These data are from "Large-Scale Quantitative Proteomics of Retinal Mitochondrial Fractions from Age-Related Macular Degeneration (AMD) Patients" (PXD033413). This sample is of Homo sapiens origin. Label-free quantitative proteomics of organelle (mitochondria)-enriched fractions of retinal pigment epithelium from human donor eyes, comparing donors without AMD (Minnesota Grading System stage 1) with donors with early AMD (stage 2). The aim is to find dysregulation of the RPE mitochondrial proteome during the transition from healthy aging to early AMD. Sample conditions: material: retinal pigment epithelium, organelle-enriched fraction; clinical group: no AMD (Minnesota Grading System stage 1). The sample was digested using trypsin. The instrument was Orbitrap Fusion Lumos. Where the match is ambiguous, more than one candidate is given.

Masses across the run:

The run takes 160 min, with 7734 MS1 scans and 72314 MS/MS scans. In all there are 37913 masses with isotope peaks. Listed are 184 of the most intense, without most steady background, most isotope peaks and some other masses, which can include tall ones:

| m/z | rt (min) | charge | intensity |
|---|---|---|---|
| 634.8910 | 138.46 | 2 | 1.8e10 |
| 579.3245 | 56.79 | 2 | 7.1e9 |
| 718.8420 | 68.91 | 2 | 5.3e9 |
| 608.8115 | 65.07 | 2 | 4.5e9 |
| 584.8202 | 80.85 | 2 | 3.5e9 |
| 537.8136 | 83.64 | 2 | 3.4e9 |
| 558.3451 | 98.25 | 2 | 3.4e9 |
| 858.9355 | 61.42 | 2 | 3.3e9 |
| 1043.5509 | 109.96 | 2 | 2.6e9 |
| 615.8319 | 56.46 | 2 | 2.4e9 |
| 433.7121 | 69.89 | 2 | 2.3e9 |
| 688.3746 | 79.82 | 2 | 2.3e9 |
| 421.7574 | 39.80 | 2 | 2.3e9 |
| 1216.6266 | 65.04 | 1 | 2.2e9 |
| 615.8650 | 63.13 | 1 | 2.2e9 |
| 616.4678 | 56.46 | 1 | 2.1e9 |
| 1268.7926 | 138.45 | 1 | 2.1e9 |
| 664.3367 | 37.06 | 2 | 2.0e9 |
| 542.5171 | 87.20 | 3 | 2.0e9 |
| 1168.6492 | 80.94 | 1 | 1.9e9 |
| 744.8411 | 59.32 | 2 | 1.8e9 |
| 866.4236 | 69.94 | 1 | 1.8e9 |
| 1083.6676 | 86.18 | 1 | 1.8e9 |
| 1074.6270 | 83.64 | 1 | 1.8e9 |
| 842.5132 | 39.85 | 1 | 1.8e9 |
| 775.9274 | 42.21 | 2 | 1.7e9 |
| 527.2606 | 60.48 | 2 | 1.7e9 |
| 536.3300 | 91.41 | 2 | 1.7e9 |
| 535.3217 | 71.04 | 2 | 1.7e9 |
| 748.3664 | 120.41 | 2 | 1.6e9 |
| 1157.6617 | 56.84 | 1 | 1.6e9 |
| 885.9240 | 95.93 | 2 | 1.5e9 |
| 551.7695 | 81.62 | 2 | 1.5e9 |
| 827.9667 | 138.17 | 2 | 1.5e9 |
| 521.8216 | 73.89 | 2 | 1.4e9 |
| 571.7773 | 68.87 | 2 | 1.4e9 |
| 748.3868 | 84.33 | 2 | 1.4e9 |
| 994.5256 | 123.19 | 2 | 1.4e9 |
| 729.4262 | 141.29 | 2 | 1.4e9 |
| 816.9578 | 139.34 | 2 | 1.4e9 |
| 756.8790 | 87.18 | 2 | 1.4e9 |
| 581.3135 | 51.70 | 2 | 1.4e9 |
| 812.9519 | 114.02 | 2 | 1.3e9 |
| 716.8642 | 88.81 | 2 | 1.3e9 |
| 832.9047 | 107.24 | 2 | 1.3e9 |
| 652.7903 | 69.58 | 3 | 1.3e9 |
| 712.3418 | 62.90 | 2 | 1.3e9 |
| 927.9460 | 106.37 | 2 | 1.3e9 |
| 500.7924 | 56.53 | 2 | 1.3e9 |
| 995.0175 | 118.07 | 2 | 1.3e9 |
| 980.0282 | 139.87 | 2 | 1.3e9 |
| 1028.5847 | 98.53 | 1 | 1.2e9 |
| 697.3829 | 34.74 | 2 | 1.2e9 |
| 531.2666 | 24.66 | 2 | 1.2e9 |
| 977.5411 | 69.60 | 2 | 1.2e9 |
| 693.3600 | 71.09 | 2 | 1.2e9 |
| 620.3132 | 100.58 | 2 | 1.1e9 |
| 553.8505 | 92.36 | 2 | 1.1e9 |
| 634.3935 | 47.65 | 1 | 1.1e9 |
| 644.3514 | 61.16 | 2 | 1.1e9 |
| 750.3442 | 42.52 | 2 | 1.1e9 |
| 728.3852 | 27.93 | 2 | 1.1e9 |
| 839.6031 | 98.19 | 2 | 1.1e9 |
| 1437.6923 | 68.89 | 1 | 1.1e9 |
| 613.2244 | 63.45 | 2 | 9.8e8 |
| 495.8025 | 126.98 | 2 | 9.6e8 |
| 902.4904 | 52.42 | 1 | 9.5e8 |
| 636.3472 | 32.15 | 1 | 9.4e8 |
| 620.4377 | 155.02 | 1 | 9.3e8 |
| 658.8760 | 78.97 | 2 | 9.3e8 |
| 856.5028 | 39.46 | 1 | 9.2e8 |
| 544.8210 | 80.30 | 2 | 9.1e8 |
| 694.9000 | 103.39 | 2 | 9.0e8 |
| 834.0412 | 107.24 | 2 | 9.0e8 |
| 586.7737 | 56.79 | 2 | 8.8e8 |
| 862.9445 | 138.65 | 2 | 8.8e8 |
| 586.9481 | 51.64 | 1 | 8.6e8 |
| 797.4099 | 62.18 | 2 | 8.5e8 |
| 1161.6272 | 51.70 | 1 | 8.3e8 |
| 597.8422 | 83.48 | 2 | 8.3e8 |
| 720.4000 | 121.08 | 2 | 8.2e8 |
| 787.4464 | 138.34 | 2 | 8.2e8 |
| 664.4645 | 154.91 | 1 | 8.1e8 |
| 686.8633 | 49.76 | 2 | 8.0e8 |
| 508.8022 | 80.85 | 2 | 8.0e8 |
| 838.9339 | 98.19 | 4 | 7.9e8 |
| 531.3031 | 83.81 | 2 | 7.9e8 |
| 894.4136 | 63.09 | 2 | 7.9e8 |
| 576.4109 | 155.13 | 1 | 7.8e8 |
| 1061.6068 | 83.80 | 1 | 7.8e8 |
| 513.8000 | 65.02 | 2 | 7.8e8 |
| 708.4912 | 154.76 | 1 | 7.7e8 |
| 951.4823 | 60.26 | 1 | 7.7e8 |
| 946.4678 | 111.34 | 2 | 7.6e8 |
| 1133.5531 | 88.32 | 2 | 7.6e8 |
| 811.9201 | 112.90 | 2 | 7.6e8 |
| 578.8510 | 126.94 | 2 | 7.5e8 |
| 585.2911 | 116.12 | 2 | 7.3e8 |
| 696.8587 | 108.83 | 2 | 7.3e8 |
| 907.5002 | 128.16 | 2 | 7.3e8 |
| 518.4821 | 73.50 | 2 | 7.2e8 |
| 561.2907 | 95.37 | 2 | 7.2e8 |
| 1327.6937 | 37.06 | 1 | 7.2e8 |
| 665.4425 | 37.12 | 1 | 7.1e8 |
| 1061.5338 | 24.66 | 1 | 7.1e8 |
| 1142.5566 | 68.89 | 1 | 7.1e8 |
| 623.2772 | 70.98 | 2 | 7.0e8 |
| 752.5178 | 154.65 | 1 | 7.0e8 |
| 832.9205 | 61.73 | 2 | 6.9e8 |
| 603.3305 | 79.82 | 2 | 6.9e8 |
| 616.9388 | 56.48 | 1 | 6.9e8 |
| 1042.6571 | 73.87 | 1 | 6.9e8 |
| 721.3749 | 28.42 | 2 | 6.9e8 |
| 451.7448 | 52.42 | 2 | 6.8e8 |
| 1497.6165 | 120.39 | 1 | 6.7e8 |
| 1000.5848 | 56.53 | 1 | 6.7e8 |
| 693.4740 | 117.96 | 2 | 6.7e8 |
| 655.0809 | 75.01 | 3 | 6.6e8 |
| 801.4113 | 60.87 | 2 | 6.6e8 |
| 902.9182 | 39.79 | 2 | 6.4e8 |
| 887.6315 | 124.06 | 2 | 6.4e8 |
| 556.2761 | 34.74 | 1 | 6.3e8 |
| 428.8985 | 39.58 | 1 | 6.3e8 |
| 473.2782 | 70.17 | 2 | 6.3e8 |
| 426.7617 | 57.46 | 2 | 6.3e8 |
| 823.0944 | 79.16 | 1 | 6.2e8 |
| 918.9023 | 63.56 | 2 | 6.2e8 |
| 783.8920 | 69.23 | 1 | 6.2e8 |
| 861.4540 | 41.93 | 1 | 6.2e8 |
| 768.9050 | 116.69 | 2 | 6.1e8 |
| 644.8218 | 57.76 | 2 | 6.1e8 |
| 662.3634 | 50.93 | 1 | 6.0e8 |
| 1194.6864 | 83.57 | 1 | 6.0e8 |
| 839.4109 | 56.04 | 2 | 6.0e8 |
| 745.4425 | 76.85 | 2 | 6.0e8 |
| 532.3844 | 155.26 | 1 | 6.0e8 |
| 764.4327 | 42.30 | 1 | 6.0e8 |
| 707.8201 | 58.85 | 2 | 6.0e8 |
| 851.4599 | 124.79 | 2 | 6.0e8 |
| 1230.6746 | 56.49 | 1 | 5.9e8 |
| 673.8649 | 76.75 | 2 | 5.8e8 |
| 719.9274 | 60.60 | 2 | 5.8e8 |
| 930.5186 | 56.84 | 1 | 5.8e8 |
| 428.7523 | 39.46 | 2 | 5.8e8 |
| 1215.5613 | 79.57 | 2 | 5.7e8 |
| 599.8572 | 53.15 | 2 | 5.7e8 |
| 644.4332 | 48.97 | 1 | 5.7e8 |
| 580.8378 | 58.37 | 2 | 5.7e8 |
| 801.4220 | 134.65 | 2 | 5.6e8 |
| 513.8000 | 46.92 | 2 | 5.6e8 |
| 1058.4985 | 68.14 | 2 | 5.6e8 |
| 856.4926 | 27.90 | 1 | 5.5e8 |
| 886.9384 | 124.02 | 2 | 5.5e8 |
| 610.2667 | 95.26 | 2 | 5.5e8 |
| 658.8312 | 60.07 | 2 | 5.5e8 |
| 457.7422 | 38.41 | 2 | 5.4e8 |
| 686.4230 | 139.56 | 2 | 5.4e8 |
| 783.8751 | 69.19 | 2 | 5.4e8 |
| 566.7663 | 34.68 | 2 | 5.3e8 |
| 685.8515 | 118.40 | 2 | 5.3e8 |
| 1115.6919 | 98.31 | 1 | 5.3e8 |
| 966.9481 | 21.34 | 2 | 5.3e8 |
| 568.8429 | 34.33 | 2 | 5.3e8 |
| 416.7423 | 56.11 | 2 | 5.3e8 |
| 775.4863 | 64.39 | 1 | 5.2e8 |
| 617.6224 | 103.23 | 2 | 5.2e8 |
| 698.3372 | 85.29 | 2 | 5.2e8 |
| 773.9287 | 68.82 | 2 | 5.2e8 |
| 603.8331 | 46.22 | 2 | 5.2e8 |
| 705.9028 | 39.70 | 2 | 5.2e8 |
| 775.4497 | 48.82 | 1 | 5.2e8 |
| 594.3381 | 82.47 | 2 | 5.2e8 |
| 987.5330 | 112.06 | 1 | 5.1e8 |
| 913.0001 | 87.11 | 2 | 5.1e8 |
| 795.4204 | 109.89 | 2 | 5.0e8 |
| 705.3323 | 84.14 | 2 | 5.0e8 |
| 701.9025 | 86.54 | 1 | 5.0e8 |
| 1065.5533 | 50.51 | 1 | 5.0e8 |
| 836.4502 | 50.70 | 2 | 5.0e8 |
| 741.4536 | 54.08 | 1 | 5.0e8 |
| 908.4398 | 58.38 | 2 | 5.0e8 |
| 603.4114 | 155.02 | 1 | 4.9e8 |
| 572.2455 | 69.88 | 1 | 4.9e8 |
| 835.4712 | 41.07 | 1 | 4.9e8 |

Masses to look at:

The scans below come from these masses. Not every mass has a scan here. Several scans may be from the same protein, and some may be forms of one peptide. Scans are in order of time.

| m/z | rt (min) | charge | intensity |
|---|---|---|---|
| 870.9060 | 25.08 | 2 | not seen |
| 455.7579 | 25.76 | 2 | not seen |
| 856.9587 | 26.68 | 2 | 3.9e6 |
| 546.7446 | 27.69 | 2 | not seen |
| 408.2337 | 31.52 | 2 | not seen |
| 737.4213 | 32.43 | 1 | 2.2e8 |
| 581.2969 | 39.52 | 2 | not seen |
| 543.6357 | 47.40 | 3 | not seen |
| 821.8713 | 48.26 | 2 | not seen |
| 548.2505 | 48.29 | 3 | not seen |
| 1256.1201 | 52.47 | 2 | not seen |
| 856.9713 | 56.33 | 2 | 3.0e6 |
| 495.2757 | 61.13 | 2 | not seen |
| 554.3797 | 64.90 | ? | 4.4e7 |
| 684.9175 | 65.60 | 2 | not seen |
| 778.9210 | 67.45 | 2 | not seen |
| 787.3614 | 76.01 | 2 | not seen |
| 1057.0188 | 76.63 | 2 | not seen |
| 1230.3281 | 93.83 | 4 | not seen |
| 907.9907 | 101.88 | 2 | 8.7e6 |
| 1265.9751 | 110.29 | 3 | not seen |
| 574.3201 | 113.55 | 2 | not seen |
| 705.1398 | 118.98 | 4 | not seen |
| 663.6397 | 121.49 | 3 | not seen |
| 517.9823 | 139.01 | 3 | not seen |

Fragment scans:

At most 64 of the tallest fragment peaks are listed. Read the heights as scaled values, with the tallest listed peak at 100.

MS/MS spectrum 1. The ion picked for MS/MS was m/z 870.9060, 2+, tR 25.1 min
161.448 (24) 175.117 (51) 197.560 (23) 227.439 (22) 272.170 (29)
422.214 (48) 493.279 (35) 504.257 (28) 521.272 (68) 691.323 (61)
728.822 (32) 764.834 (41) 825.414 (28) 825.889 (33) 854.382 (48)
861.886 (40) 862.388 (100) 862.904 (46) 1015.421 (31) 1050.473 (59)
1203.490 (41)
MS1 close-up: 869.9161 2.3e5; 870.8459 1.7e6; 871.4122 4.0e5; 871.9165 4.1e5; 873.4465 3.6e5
Interpreted peaks:
ion	m/z
y1	175.117
b4	422.214
b5-17	504.257
b5	521.272
y5	691.323
y12^2	728.822
prec-18^2	861.886
prec-17^2	862.388
y8-17	1015.421
b10	1050.473
y10-17	1203.490
Suggested sequence: GNLHVTSPEDAEC[Carbamidomethyl]RR
Estimated probability: 0.90
Source protein: Sickle tail protein homolog (KIAA1217, Q5T5P2)

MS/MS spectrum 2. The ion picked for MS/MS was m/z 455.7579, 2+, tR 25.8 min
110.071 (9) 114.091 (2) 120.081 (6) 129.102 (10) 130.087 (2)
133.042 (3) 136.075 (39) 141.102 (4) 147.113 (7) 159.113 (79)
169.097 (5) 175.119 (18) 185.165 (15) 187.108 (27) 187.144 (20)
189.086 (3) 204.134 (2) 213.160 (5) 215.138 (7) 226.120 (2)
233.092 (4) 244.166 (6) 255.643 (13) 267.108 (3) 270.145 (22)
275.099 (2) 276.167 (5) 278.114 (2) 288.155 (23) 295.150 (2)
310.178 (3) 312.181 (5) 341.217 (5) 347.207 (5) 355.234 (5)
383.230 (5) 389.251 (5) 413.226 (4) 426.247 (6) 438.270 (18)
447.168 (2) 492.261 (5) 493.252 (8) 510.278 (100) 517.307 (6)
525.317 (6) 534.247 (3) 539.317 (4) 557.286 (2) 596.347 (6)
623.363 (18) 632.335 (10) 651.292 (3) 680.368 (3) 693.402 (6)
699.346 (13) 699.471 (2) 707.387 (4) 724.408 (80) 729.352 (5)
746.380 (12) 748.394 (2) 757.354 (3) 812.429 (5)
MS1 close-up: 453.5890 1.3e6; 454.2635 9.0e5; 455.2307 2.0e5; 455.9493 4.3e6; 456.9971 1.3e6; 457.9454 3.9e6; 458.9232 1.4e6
Interpreted peaks:
ion	m/z
imm H	110.071
a2	159.113
b2-18	169.097
y1	175.119
b2	187.108
int TL-28	187.144
int TL	215.138
y4^2	255.643
b3-18	270.145
b3	288.155
y2-17	295.150
y2	312.181
b4-18	383.230
y3	413.226
y4-17	493.252
y4	510.278
y5	623.363
y6-17	707.387
y6	724.408
Suggested sequence: SVTLPTHR
Estimated probability: 0.99
Source protein: Acyl-coenzyme A thioesterase 11 (ACOT11, Q8WXI4)

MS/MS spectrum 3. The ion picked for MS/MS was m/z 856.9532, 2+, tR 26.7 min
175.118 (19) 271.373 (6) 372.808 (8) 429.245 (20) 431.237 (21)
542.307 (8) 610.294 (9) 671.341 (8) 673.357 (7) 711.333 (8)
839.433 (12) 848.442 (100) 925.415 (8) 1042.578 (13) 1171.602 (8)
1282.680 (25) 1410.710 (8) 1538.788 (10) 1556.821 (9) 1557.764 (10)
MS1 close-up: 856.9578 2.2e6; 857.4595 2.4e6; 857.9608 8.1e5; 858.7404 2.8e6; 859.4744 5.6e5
Interpreted peaks:
ion	m/z
y1	175.118
y3	431.237
b4	542.307
b5	671.341
y5	673.357
prec-17^2	848.442
y8	1042.578
y9	1171.602
b10	1282.680
b11	1410.710
b12	1538.788
y12	1556.821
Suggested sequence: RKQEELQQLEQQR
Estimated probability: 0.99
Source protein: Plectin (PLEC, Q15149)

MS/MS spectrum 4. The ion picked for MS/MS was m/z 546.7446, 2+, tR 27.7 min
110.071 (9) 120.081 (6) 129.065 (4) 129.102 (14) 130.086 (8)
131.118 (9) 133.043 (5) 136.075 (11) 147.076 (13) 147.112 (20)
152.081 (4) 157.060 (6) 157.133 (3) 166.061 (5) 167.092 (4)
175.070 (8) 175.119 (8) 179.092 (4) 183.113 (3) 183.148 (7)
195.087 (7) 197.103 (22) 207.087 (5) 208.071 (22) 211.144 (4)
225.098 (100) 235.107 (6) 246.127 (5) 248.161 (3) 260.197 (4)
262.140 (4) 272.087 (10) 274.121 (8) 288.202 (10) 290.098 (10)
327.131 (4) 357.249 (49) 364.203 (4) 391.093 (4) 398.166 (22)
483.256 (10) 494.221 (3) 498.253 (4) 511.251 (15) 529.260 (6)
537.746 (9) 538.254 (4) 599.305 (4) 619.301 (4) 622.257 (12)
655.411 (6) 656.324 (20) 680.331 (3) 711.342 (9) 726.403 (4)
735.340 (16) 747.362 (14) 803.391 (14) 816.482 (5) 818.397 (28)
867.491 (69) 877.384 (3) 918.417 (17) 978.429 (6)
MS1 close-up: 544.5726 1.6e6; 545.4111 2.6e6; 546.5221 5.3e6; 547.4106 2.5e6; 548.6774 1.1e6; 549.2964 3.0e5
Interpreted peaks:
ion	m/z
imm F	120.081
y1-18	129.102
y1-17	130.086
imm Y	136.075
a2	147.076
y1	147.112
b2-18	157.060
b2	175.070
y2	248.161
b3-18	272.087
b3	290.098
y9-18^2	494.221
y4	498.253
prec-18^2	537.746
y5	599.305
y6	656.324
y7	803.391
y8	918.417
Suggested sequence: SSDFGTSYTK
Estimated probability: 0.99
Source protein: VPS10 domain-containing receptor SorCS2 (SORCS2, Q96PQ0)
Probably mixed in: LC[Carbamidomethyl]AGASEDIR, 2+, precursor 546.26. Ions: y1 175.119, b2 274.121, y2 288.202, y5 619.301, y7 747.362, y8 818.397, y9 978.429

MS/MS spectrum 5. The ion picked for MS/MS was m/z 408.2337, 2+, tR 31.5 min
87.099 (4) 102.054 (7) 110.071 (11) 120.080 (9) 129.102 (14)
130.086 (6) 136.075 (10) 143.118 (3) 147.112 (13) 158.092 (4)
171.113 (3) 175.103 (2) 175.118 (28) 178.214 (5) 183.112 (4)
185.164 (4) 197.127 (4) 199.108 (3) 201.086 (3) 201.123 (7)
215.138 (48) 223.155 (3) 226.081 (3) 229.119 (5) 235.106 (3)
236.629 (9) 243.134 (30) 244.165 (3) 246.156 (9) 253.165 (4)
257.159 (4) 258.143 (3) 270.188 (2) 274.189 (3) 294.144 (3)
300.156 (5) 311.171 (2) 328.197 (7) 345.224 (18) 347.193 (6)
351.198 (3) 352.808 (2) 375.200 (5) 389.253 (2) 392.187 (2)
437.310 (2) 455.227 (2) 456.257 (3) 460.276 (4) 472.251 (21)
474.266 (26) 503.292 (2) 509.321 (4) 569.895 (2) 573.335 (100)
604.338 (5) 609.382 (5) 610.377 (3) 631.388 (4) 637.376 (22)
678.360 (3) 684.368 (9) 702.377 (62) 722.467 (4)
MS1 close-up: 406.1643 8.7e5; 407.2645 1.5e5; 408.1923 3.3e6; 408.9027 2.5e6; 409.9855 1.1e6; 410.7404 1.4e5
Interpreted peaks:
ion	m/z
imm E	102.054
int AV-28	143.118
y1-17	158.092
int AV	171.113
y1	175.118
int EA	201.086
int EV-28	201.123
a2	215.138
int EV	229.119
b2	243.134
y2-17	257.159
y2	274.189
int VEA	300.156
y3-17	328.197
y3	345.224
y4-18	456.257
y4	474.266
y5	573.335
y6-18	684.368
y6	702.377
Suggested sequence: IEVEAVR
Estimated probability: 0.99
Source protein: Sickle tail protein homolog (KIAA1217, Q5T5P2)

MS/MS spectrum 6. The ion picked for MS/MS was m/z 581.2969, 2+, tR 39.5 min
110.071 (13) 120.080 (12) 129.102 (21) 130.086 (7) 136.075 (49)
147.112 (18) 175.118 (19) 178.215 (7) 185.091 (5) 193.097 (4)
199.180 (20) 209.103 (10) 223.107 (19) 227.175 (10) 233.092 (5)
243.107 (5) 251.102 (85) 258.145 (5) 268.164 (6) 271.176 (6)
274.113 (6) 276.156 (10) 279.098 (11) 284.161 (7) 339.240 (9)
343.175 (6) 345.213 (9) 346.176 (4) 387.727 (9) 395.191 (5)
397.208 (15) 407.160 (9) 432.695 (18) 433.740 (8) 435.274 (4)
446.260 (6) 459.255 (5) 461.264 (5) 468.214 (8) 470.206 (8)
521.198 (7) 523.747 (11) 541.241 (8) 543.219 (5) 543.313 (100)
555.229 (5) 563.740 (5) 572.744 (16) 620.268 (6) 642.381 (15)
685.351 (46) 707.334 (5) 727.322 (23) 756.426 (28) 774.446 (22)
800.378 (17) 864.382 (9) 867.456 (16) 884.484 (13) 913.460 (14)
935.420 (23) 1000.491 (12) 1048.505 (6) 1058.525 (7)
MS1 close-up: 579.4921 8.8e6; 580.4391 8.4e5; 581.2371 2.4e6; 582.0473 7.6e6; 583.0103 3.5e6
Interpreted peaks:
ion	m/z
imm H	110.071
y1-18	129.102
y1-17	130.086
imm Y	136.075
y1	147.112
a2	199.180
b2	227.175
y6^2	432.695
b4	435.274
y7^2	468.214
y3	470.206
y4	541.241
y5	727.322
y6	864.382
y7	935.420
y8	1048.505
Suggested sequence: ILAHWAC[Carbamidomethyl]YK
Estimated probability: 0.99
Source protein: Vacuolar protein sorting-associated protein 16 homolog (VPS16, Q9H269)
Probably mixed in: DYQNVPGIEK, 2+, precursor 581.79. Ions: y2 276.156, b2 279.098, b3 407.160, y4 446.260, b4 521.198, y5 543.313, b5 620.268, y6 642.381, y7 756.426, y8 884.484

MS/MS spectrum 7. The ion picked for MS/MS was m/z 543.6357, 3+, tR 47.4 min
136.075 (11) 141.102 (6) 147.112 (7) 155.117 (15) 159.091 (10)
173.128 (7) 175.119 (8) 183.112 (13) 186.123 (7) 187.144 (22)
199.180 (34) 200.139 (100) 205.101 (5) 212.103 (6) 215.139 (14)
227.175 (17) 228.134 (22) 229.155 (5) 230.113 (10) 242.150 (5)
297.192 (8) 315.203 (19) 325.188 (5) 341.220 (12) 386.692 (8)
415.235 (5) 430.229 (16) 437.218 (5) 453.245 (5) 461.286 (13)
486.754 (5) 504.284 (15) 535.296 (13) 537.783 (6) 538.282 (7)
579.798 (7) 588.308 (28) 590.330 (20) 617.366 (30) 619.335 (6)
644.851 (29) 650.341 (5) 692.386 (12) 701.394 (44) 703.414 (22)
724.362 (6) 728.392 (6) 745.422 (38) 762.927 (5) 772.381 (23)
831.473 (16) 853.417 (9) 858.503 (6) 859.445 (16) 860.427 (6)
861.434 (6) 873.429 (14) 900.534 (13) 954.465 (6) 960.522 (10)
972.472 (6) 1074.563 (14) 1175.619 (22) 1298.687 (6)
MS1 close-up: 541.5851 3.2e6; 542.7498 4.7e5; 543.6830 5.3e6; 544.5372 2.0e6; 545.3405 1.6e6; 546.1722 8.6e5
Interpreted peaks:
ion	m/z
y1	147.112
int LT-28	187.144
int IL-28	199.180
a2	200.139
int LT	215.139
int IL	227.175
b2	228.134
int QL	242.150
b3	341.220
y4	461.286
y9^2	537.783
y9^2+i	538.282
y10-17^2	579.798
y10^2	588.308
y5	590.330
y11^2	644.851
y12-18^2	692.386
y12^2	701.394
y6	703.414
y7	831.473
y8	960.522
y9	1074.563
y10	1175.619
Suggested sequence: NILLTNEQLESARK
Estimated probability: 0.99
Source protein: Sideroflexin-1 (SFXN1, Q9H9B4)
Probably mixed in: AGTLQLTVER, 2+, precursor 544.31. Ions: y1 175.119, b3 230.113, y4 504.284, y5 617.366, y6 745.422

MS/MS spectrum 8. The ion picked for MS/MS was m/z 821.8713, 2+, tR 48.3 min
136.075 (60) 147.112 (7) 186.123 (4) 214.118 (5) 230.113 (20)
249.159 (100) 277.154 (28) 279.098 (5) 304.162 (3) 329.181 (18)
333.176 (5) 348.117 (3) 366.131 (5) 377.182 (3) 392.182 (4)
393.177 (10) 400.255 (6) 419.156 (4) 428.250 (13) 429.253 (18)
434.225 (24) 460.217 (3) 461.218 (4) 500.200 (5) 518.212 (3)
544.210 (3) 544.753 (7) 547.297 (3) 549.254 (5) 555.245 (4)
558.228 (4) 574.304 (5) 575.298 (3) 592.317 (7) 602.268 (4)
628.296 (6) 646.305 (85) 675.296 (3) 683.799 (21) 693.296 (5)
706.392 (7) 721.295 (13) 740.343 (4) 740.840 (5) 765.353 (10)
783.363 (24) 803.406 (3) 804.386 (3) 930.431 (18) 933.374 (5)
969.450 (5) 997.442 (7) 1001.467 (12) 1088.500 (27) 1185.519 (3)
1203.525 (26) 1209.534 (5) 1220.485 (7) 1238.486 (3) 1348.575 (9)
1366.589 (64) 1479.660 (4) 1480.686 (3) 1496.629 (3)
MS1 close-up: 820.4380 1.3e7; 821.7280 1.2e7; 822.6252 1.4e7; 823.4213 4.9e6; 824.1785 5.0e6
Interpreted peaks:
ion	m/z
imm Y	136.075
y1	147.112
a2	249.159
b2	277.154
int YD	279.098
y3	333.176
int YDS-18	348.117
int YDS	366.131
y7^2	392.182
y4	434.225
int PDTGE	500.200
y10^2	544.753
y5	549.254
b4	555.245
y11^2	602.268
y6-18	628.296
y6	646.305
b12-18^2	675.296
y12^2	683.799
y13^2	740.343
y13^2+i	740.840
y7-18	765.353
y7	783.363
y8	930.431
a8	969.450
b8	997.442
y9	1001.467
y10	1088.500
y11-18	1185.519
y11	1203.525
y12-18	1348.575
y12	1366.589
y13	1479.660
b13	1496.629
Suggested sequence: YIYDSAFHPDTGEK
Estimated probability: 0.99
Source protein: Sideroflexin-1 (SFXN1, Q9H9B4)

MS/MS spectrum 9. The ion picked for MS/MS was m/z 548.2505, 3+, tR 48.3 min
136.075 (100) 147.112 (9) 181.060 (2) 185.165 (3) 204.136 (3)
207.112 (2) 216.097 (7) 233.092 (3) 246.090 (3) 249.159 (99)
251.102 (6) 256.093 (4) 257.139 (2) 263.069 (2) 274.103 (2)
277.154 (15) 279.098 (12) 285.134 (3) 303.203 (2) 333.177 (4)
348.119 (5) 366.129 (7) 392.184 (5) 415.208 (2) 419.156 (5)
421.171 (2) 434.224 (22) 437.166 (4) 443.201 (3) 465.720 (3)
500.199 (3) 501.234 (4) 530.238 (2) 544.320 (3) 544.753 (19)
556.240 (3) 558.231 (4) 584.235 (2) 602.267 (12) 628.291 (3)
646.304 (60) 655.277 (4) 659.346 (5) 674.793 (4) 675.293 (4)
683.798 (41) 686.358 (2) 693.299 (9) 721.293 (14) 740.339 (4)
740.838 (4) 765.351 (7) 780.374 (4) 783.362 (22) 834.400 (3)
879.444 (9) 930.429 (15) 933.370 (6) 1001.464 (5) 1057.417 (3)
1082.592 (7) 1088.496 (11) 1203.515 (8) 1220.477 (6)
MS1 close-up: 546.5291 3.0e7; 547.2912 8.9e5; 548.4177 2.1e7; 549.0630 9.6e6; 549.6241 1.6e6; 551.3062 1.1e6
The same neutral mass as scan 8, in a different charge state and at about the same time. Recurring here: that scan's y8, y9, y10, y10^2, y11, y11^2, y12^2 and y13^2.
Interpreted peaks:
ion	m/z
imm Y	136.075
y1	147.112
a2	249.159
int YD-28	251.102
int DSA-18	256.093
int FH-28	257.139
int DSA	274.103
b2	277.154
int YD	279.098
int FH	285.134
y3	333.177
int YDS-18	348.119
int YDS	366.129
y7^2	392.184
int DSAF	421.171
y4	434.224
int YDSA	437.166
int SAFH	443.201
y8^2	465.720
int PDTGE	500.199
y9^2	501.234
y10^2	544.753
y11^2	602.267
y6-18	628.291
y6	646.304
y12-18^2	674.793
b12-18^2	675.293
y12^2	683.798
y13^2	740.339
y13^2+i	740.838
y7-18	765.351
y7	783.362
y8	930.429
y9	1001.464
y10	1088.496
y11	1203.515
Suggested sequence: YIYDSAFHPDTGEK
Estimated probability: 0.99
Source protein: Sideroflexin-1 (SFXN1, Q9H9B4)

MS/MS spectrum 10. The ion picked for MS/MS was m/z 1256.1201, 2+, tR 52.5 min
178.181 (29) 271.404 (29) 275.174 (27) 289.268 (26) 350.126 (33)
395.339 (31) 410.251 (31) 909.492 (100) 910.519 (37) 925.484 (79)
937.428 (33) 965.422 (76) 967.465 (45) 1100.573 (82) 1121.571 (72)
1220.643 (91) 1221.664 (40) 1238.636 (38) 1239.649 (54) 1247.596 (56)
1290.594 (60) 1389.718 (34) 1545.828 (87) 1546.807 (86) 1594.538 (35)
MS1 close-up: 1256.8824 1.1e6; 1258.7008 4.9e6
Interpreted peaks:
ion	m/z
y7	909.492
a10	937.428
b10	965.422
y9	1121.571
y10	1220.643
b13	1290.594
y13	1545.828
Suggested sequence: MSIASSHGGHPLDVPDHIIAYHR with an M+1 precursor
Estimated probability: 0.60
Source protein: Sickle tail protein homolog (KIAA1217, Q5T5P2), if the peptide is right

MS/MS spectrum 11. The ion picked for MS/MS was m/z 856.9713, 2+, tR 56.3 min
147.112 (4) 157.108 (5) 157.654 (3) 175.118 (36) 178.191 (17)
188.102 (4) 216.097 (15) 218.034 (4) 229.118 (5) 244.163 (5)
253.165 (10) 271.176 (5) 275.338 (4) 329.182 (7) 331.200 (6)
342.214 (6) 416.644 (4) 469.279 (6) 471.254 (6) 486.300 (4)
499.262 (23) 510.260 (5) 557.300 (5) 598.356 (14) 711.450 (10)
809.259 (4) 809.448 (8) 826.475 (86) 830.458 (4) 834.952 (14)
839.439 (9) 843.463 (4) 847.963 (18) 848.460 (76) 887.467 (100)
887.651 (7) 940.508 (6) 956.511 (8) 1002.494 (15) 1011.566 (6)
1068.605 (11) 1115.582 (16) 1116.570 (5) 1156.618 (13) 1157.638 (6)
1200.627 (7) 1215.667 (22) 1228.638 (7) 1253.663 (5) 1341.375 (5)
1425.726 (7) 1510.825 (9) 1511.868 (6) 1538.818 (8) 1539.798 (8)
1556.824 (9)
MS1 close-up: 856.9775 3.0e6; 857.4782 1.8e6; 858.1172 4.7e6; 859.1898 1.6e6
Interpreted peaks:
ion	m/z
y1-18	157.108
y1	175.118
int TN-28	188.102
int TN	216.097
int LD	229.118
b2-17	253.165
y2-17	271.176
int LTN	329.182
y3-17	342.214
y5-17	557.300
b5	598.356
b6	711.450
b7-17	809.448
b7	826.475
y8	830.458
prec-18^2	847.963
prec-17^2	848.460
y9	887.467
b9	940.508
y10	1002.494
b10	1011.566
y11	1115.582
b12	1253.663
b14	1425.726
a15	1510.825
b15	1538.818
y15-17	1539.798
y15	1556.824
Suggested sequence: RLTNILDGGAQNTALR
Estimated probability: 0.99
Source protein: Peroxisomal acyl-coenzyme A oxidase 2 (ACOX2, Q99424)

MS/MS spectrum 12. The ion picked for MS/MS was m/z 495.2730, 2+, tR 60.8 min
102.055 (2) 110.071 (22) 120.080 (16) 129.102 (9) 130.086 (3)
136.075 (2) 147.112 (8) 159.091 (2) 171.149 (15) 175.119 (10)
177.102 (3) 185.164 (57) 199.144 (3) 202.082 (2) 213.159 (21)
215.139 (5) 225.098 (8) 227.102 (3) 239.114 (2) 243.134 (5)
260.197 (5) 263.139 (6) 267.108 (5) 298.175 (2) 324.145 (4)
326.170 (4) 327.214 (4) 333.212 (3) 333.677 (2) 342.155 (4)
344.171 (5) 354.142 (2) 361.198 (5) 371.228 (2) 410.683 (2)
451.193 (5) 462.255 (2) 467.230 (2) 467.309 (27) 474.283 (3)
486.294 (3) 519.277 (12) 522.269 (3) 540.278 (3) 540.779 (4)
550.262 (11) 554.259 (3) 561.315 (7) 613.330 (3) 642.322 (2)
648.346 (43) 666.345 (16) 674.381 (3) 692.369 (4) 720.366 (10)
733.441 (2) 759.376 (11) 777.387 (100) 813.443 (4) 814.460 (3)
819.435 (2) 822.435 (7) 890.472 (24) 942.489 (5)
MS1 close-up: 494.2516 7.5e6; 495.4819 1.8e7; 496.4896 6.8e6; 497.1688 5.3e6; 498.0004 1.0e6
Interpreted peaks:
ion	m/z
imm E	102.055
imm W	159.091
y1	175.119
a2	185.164
b2	213.159
int LE-28	215.139
int LE	243.134
y2-17	344.171
y2	361.198
y3	474.283
y4	561.315
y5	648.346
y6-18	759.376
y6	777.387
y7	890.472
Suggested sequence: VLESSLWR
Estimated probability: 0.99
Source protein: VPS10 domain-containing receptor SorCS2 (SORCS2, Q96PQ0)

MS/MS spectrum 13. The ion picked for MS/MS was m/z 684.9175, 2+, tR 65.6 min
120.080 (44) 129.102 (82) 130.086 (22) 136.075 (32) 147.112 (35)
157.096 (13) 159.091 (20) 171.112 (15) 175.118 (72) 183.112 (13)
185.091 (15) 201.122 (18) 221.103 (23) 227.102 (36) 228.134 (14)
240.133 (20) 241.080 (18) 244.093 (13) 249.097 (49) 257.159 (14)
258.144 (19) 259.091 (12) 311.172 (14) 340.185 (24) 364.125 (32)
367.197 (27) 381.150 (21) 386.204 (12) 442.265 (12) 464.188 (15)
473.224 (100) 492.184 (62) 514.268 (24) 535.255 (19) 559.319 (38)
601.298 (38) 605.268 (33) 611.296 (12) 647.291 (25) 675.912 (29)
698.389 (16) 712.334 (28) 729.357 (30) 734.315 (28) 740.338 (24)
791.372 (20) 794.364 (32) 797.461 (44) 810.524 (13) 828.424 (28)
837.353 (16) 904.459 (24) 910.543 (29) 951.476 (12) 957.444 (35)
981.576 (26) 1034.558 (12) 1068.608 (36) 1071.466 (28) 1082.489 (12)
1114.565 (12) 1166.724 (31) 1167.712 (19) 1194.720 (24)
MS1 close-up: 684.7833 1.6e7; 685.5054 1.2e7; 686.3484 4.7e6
Interpreted peaks:
ion	m/z
b2	171.112
y1	175.118
int GLS-18	240.133
int GLS	258.144
b5	442.265
y5	559.319
prec-18^2	675.912
y6-17	698.389
y7-17	797.461
b8	810.524
y8-17	910.543
y9-17	981.576
y10-17	1068.608
a12	1166.724
b12	1194.720
Suggested sequence: LGLSAIVRPSSIR
Estimated probability: 0.90
Source protein: Phosphatidate cytidylyltransferase, mitochondrial (TAMM41, Q96BW9)

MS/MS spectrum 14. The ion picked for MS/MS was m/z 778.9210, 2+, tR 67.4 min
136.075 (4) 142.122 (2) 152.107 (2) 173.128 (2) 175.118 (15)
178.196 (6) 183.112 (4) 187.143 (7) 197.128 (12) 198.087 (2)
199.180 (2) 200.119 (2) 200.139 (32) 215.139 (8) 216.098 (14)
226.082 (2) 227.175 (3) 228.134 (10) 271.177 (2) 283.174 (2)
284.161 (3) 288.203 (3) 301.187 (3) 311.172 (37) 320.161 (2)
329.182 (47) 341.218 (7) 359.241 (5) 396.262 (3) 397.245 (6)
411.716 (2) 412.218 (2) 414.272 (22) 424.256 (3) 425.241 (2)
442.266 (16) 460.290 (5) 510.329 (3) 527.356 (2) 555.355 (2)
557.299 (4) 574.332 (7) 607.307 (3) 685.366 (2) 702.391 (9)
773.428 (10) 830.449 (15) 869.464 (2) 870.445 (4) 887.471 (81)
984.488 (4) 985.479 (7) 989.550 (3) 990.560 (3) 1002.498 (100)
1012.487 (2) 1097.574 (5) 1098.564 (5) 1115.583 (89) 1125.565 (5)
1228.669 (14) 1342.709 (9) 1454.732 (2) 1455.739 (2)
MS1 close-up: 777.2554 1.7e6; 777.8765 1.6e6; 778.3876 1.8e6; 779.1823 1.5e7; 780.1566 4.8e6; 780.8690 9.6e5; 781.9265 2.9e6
Against scan 11, this peptide measures about 156.10 Da lighter. Shared peaks include scan 11's y1, y8, y9, y10 and y11. Shifted by that mass: that scan's b5 to 442.266 (b4 here), b6 to 555.355 (b5 here).
Interpreted peaks:
ion	m/z
y1	175.118
a2	187.143
b2-18	197.128
int TN-18	198.087
int IL-28	199.180
int NI-28	200.139
b2	215.139
int TN	216.098
int IL	227.175
int NI	228.134
y2-17	271.177
y2	288.203
a3	301.187
b3-18	311.172
b3	329.182
int NIL	341.218
y3	359.241
a4	414.272
b4-18	424.256
b4-17	425.241
b4	442.266
y4	460.290
a5	527.356
b5	555.355
y5-17	557.299
y5	574.332
y6-17	685.366
y6	702.391
y7	773.428
y8	830.449
y9-18	869.464
y9-17	870.445
y9	887.471
y10-18	984.488
y10-17	985.479
y10	1002.498
y11-17	1098.564
y11	1115.583
y12	1228.669
y13	1342.709
Suggested sequence: LTNILDGGAQNTALR
Estimated probability: 0.99
Source protein: Peroxisomal acyl-coenzyme A oxidase 2 (ACOX2, Q99424)

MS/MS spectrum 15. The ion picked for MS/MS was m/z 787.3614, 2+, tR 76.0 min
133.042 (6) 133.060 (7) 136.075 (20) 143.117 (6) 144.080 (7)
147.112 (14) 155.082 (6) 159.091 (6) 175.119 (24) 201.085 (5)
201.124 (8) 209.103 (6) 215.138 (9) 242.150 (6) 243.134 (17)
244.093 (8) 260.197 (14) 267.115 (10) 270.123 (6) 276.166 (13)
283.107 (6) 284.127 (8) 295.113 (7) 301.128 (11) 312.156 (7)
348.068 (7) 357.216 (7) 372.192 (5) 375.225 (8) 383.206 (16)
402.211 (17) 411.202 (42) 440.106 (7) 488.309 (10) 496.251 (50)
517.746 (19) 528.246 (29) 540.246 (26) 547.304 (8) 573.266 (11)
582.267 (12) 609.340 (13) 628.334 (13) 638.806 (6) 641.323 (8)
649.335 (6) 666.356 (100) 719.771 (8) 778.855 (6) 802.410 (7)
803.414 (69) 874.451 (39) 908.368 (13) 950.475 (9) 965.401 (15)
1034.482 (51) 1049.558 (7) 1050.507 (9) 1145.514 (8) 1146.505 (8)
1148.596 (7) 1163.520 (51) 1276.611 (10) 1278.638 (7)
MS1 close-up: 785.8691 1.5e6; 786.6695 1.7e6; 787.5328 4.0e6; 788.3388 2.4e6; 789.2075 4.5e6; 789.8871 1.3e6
Interpreted peaks:
ion	m/z
imm C(cam)	133.042
imm Y	136.075
imm W	159.091
y1	175.119
int AH	209.103
int IE-28	215.138
int IE	243.134
a2	270.123
y2	276.166
a3	383.206
y7^2	402.211
b3	411.202
y4	496.251
y9^2	517.746
b4	540.246
y10-18^2	573.266
y10^2	582.267
y5	609.340
y11^2	638.806
y6-17	649.335
y6	666.356
prec-17^2	778.855
y7	803.414
y8	874.451
b7	908.368
b8	965.401
y9	1034.482
y10-18	1145.514
y10-17	1146.505
y10	1163.520
y11	1276.611
Suggested sequence: [Glu->pyro-Glu]-EWIEC[Carbamidomethyl]AHGIGYTR
Estimated probability: 0.75
Source protein: NADH dehydrogenase [ubiquinone] iron-sulfur protein 5 (NDUFS5, O43920), if the peptide is right

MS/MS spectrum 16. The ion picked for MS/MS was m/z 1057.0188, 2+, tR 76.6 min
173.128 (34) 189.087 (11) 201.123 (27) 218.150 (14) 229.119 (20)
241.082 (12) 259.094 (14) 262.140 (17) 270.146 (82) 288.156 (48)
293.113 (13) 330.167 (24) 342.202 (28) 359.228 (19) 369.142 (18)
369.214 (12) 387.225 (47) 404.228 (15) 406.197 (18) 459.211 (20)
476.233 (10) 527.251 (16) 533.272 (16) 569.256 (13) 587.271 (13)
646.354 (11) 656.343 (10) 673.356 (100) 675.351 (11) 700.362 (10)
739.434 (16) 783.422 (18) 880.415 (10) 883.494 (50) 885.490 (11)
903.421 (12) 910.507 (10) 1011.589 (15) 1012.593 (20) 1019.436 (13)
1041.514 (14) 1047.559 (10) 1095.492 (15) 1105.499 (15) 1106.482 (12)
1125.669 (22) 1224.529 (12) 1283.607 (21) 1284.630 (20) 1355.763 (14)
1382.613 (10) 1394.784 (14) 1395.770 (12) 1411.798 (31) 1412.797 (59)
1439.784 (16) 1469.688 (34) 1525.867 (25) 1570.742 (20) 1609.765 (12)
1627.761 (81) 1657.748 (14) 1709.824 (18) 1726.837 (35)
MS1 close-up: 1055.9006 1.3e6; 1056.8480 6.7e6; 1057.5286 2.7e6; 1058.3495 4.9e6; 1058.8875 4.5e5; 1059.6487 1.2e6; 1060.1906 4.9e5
Interpreted peaks:
ion	m/z
b2	189.087
y2-17	201.123
y2	218.150
b3-18	270.146
b3	288.156
a4	359.228
b4-18	369.214
b4	387.225
y3	404.228
y4	533.272
y5	646.354
y6	783.422
y8	1041.514
y10	1283.607
y11	1469.688
y12	1570.742
y13-18	1609.765
y13	1627.761
b15	1709.824
y14	1726.837
Suggested sequence: TSVVVGTWNQEEHIEWAK
Estimated probability: 0.99
Source protein: Endoplasmic reticulum lectin 1 (ERLEC1, Q96DZ1)
Probably mixed in: SIEEQLGTEIKPIPSNIDK, 2+, precursor 1056.06. Ions: y2 262.140, b3 330.167, b4 459.211, b5 587.271, y6 673.356, y8 883.494, y9 1011.589

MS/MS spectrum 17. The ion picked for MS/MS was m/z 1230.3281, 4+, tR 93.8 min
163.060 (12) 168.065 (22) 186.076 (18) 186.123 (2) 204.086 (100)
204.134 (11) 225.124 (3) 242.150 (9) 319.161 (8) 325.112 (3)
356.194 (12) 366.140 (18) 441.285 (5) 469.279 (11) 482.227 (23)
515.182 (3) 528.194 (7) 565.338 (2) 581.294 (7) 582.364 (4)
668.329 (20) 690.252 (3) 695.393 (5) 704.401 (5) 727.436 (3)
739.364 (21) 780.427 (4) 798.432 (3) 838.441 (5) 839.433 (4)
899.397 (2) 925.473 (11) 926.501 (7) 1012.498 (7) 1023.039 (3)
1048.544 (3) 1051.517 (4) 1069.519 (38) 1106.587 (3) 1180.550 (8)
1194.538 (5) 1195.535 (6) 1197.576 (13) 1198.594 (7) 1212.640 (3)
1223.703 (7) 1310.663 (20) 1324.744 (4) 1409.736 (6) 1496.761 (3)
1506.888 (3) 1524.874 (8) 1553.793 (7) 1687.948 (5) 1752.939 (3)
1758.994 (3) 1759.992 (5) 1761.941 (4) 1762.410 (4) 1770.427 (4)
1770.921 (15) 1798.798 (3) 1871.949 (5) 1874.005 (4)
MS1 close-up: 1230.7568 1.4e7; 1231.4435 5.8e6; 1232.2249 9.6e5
Interpreted peaks:
ion	m/z
oxonium HexNAc-2H2O	168.065
oxonium HexNAc-H2O	186.076
y2-18	186.123
oxonium HexNAc	204.086
y2	204.134
b2-17	225.124
b2	242.150
y3	319.161
b3	356.194
oxonium HexHexNAc	366.140
a4	441.285
b4	469.279
y4	482.227
oxonium Hex2HexNAc	528.194
b5-17	565.338
y5	581.294
b5	582.364
y6	668.329
b13-18^2	704.401
y7	739.364
b7-18	780.427
b7	798.432
y8	838.441
y9	925.473
y10	1012.498
y11-18	1051.517
y11	1069.519
b21-18^2	1106.587
y12-17	1180.550
y12	1197.576
b11	1223.703
y13	1310.663
b12	1324.744
y14	1409.736
y15	1496.761
b14	1524.874
y16	1553.793
b15	1687.948
b16	1758.994
b16+i	1759.992
Y0^2	1770.427
Y0^2+i	1770.921
Y1^2	1871.949
Suggested sequence: IQNILSEKPTVTTVYANN[Glycan:HexNAc2Hex6]GSVLQGSSVASVYDGK
Estimated probability: 0.90
Source protein: Serum paraoxonase/arylesterase 2 (PON2, Q15165)

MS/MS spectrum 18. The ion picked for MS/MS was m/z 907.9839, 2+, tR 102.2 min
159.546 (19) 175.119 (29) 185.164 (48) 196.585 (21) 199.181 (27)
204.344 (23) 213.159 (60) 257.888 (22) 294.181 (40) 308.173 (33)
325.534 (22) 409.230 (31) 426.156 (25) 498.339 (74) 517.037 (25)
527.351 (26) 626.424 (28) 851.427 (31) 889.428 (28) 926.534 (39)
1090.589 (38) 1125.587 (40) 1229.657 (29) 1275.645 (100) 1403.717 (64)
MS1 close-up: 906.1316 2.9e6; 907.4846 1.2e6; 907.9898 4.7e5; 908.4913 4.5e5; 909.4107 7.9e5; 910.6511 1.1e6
Interpreted peaks:
ion	m/z
y1	175.119
a2	185.164
b2	213.159
y4	498.339
b8	889.428
y8	926.534
y11	1275.645
y12	1403.717
Suggested sequence: VLAQQGEYS[Formyl]EAIPILR
Estimated probability: 0.35
Source protein: Peptidyl-prolyl cis-trans isomerase FKBP8 (FKBP8, Q14318), if the peptide is right

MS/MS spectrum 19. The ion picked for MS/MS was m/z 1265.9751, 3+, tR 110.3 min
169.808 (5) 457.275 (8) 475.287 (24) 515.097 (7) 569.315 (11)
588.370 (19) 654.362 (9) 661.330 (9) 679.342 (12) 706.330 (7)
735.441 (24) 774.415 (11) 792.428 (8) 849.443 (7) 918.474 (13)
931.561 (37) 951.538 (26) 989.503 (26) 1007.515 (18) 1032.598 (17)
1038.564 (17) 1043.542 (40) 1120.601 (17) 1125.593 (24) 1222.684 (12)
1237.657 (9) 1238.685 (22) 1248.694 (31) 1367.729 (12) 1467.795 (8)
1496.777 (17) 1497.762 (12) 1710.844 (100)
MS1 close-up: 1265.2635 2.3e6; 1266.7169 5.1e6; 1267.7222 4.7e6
Interpreted peaks: -
Suggested sequence: no confident match

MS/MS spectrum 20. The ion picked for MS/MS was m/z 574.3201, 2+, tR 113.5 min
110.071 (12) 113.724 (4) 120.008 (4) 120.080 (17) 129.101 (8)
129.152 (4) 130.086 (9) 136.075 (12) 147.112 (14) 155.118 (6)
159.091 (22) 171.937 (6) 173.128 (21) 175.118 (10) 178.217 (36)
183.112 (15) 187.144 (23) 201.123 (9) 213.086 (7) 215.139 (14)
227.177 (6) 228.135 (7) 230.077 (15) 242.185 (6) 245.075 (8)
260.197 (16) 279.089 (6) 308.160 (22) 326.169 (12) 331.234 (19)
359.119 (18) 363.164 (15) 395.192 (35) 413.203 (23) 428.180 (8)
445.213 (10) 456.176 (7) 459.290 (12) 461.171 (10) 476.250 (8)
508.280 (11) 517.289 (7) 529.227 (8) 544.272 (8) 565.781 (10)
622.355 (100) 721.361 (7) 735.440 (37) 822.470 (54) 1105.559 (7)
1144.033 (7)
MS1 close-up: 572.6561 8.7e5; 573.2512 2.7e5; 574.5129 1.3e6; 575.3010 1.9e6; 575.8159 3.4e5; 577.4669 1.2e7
Interpreted peaks:
ion	m/z
y1-18	129.101
y1-17	130.086
imm Y	136.075
y1	147.112
int LS-28	173.128
int LS-18	183.112
int TL-28	187.144
int LS	201.123
b2	213.086
int TL	215.139
y2-18	242.185
y2	260.197
b3-18	308.160
b3	326.169
y3	331.234
int YQA	363.164
b4-18	395.192
b4	413.203
y4	459.290
int IYQA	476.250
b5-18	508.280
y5	622.355
y6	735.440
y7	822.470
Suggested sequence: [Gln->pyro-Glu]-QTLSIYQALK
Estimated probability: 0.99
Source protein: Plectin (PLEC, Q15149)

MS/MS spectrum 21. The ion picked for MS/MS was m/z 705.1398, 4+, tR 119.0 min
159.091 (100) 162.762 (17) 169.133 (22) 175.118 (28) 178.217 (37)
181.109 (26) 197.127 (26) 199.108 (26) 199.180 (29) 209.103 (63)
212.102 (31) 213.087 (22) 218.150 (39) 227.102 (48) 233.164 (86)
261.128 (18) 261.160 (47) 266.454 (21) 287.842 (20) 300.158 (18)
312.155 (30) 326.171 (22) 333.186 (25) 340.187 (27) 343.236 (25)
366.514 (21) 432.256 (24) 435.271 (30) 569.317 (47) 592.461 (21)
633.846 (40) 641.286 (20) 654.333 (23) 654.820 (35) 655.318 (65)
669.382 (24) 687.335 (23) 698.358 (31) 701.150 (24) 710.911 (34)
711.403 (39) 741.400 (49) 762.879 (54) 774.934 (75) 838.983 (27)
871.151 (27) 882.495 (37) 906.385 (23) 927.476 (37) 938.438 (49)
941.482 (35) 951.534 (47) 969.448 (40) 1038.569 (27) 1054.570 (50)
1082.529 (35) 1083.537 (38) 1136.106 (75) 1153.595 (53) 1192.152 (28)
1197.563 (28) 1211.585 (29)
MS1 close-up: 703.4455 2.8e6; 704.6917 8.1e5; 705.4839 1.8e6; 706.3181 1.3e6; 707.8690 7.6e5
Interpreted peaks:
ion	m/z
y1	175.118
a2	181.109
b2	209.103
b4	435.271
y12^2	710.911
y13^2	774.934
y14^2	838.983
y15^2	882.495
b8	941.482
b9	1054.570
y20^2	1192.152
Suggested sequence: HALIIYDDLSKQAVAYRQMSLLLR
Estimated probability: 0.90
Source protein: ATP synthase F(1) complex subunit alpha, mitochondrial (ATP5F1A, P25705)

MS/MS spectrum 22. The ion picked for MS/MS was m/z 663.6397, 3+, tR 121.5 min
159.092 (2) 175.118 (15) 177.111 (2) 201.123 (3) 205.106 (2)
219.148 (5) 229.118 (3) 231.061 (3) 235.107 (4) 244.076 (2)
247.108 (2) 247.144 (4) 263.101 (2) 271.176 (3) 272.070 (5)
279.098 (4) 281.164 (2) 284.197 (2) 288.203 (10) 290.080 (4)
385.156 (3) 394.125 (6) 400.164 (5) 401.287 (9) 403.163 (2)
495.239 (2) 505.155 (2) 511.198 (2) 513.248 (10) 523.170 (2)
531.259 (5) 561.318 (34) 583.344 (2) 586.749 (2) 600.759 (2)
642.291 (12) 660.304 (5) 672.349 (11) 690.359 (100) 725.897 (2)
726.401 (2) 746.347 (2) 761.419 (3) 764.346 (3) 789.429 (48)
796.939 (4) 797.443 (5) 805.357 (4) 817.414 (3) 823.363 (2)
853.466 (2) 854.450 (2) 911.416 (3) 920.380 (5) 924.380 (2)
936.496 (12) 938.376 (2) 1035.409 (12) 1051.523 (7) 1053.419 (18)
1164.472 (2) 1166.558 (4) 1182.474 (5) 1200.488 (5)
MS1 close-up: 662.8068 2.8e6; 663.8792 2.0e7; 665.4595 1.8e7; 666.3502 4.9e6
Interpreted peaks:
ion	m/z
y1	175.118
int VE-28	201.123
int FV-28	219.148
int VE	229.118
int DD	231.061
int DF-28	235.107
int FV	247.144
int DF	263.101
y2-17	271.176
b2-18	272.070
int YD	279.098
y4^2	281.164
y2	288.203
b2	290.080
int EC[Carbamidomethyl]L-18	385.156
int YDD	394.125
b3-18	400.164
y3	401.287
int EC[Carbamidomethyl]L	403.163
b4-18	513.248
int EYDD	523.170
b4	531.259
y4	561.318
b5-18	642.291
b5	660.304
y5-18	672.349
y5	690.359
y6	789.429
b6-18	805.357
b6	823.363
b7-18	920.380
y7	936.496
b8-18	1035.409
y8	1051.523
b8	1053.419
y9	1166.558
b9-18	1182.474
b9	1200.488
Suggested sequence: EC[Carbamidomethyl]KIEYDDFVEC[Carbamidomethyl]LLR
Estimated probability: 0.99
Source protein: NADH dehydrogenase [ubiquinone] iron-sulfur protein 5 (NDUFS5, O43920)

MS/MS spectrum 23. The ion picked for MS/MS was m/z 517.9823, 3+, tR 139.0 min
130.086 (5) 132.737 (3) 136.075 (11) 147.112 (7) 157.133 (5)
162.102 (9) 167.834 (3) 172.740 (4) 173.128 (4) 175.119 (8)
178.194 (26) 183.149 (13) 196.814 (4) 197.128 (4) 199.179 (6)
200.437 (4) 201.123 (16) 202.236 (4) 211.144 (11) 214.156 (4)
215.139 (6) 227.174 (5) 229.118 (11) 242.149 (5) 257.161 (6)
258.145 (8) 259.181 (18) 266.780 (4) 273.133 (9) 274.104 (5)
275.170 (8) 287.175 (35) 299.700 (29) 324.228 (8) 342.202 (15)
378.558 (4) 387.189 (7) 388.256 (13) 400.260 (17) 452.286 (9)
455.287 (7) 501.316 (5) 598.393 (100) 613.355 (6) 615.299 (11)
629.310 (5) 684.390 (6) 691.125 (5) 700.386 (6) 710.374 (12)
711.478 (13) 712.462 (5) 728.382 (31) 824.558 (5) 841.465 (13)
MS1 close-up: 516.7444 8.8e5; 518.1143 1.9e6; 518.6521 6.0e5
Interpreted peaks:
ion	m/z
y1-17	130.086
y1	147.112
int LP-28	183.149
int LL-28	199.179
a2	201.123
int LP	211.144
int LQ-28	214.156
int LL	227.174
b2	229.118
int LQ	242.149
y2-18	257.161
y2-17	258.145
int SGE	274.104
y2	275.170
y5^2	299.700
int ILP	324.228
b3	342.202
int LSGE	387.189
y3	388.256
int PILQ	452.286
b4	455.287
y5	598.393
a7	700.386
b7-18	710.374
y6	711.478
b7	728.382
y7	824.558
b8	841.465
Suggested sequence: VELLSGEILPILQK
Estimated probability: 0.99
Source protein: Peroxisomal acyl-coenzyme A oxidase 2 (ACOX2, Q99424)

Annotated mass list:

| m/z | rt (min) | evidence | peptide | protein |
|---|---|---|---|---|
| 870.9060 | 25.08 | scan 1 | GNLHVTSPEDAEC[Carbamidomethyl]RR | KIAA1217 |
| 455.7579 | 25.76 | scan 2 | SVTLPTHR | ACOT11 |
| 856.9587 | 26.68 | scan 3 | RKQEELQQLEQQR | PLEC |
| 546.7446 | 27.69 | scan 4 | SSDFGTSYTK | SORCS2 |
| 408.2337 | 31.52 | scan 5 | IEVEAVR | KIAA1217 |
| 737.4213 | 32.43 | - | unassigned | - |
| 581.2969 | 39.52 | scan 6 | ILAHWAC[Carbamidomethyl]YK | VPS16 |
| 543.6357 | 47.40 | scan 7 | NILLTNEQLESARK | SFXN1 |
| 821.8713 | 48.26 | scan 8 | YIYDSAFHPDTGEK | SFXN1 |
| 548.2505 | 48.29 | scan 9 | YIYDSAFHPDTGEK | SFXN1 |
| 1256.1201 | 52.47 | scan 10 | MSIASSHGGHPLDVPDHIIAYHR with an M+1 precursor (uncertain) | KIAA1217, if the peptide is right |
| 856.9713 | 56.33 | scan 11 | RLTNILDGGAQNTALR | ACOX2 |
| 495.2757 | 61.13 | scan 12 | VLESSLWR | SORCS2 |
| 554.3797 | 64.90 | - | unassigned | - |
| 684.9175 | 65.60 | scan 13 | LGLSAIVRPSSIR | TAMM41 |
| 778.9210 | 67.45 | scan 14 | LTNILDGGAQNTALR | ACOX2 |
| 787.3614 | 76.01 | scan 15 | [Glu->pyro-Glu]-EWIEC[Carbamidomethyl]AHGIGYTR (uncertain) | NDUFS5, if the peptide is right |
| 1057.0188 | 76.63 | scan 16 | TSVVVGTWNQEEHIEWAK | ERLEC1 |
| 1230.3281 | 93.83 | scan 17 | IQNILSEKPTVTTVYANN[Glycan:HexNAc2Hex6]GSVLQGSSVASVYDGK | PON2 |
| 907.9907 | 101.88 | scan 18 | VLAQQGEYS[Formyl]EAIPILR (only a guess) | FKBP8, if the peptide is right |
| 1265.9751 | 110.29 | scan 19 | unassigned | - |
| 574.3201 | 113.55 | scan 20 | [Gln->pyro-Glu]-QTLSIYQALK | PLEC |
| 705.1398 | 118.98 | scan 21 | HALIIYDDLSKQAVAYRQMSLLLR | ATP5F1A |
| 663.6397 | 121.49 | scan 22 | EC[Carbamidomethyl]KIEYDDFVEC[Carbamidomethyl]LLR | NDUFS5 |
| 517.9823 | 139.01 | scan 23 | VELLSGEILPILQK | ACOX2 |

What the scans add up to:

- Scans 1 and 5: 2 peptides of Sickle tail protein homolog (KIAA1217, Q5T5P2). These scans cover residues 28-42 and 785-791 of its 1943 residues. Scan 10 may belong here too.
- Scans 3 and 20: 2 peptides of Plectin (PLEC, Q15149). These scans cover residues 2705-2717 and 3839-3848 of its 4684 residues.
- Scans 4 and 12: 2 peptides of VPS10 domain-containing receptor SorCS2 (SORCS2, Q96PQ0). These scans cover residues 176-193 of its 1159 residues.
- Scans 7, 8 and 9: 2 peptides of Sideroflexin-1 (SFXN1, Q9H9B4). These scans cover residues 36-49 and 73-86 of its 322 residues.
- Scans 11, 14 and 23: 3 peptides of Peroxisomal acyl-coenzyme A oxidase 2 (ACOX2, Q99424). These scans cover residues 35-50 and 298-311 of its 681 residues.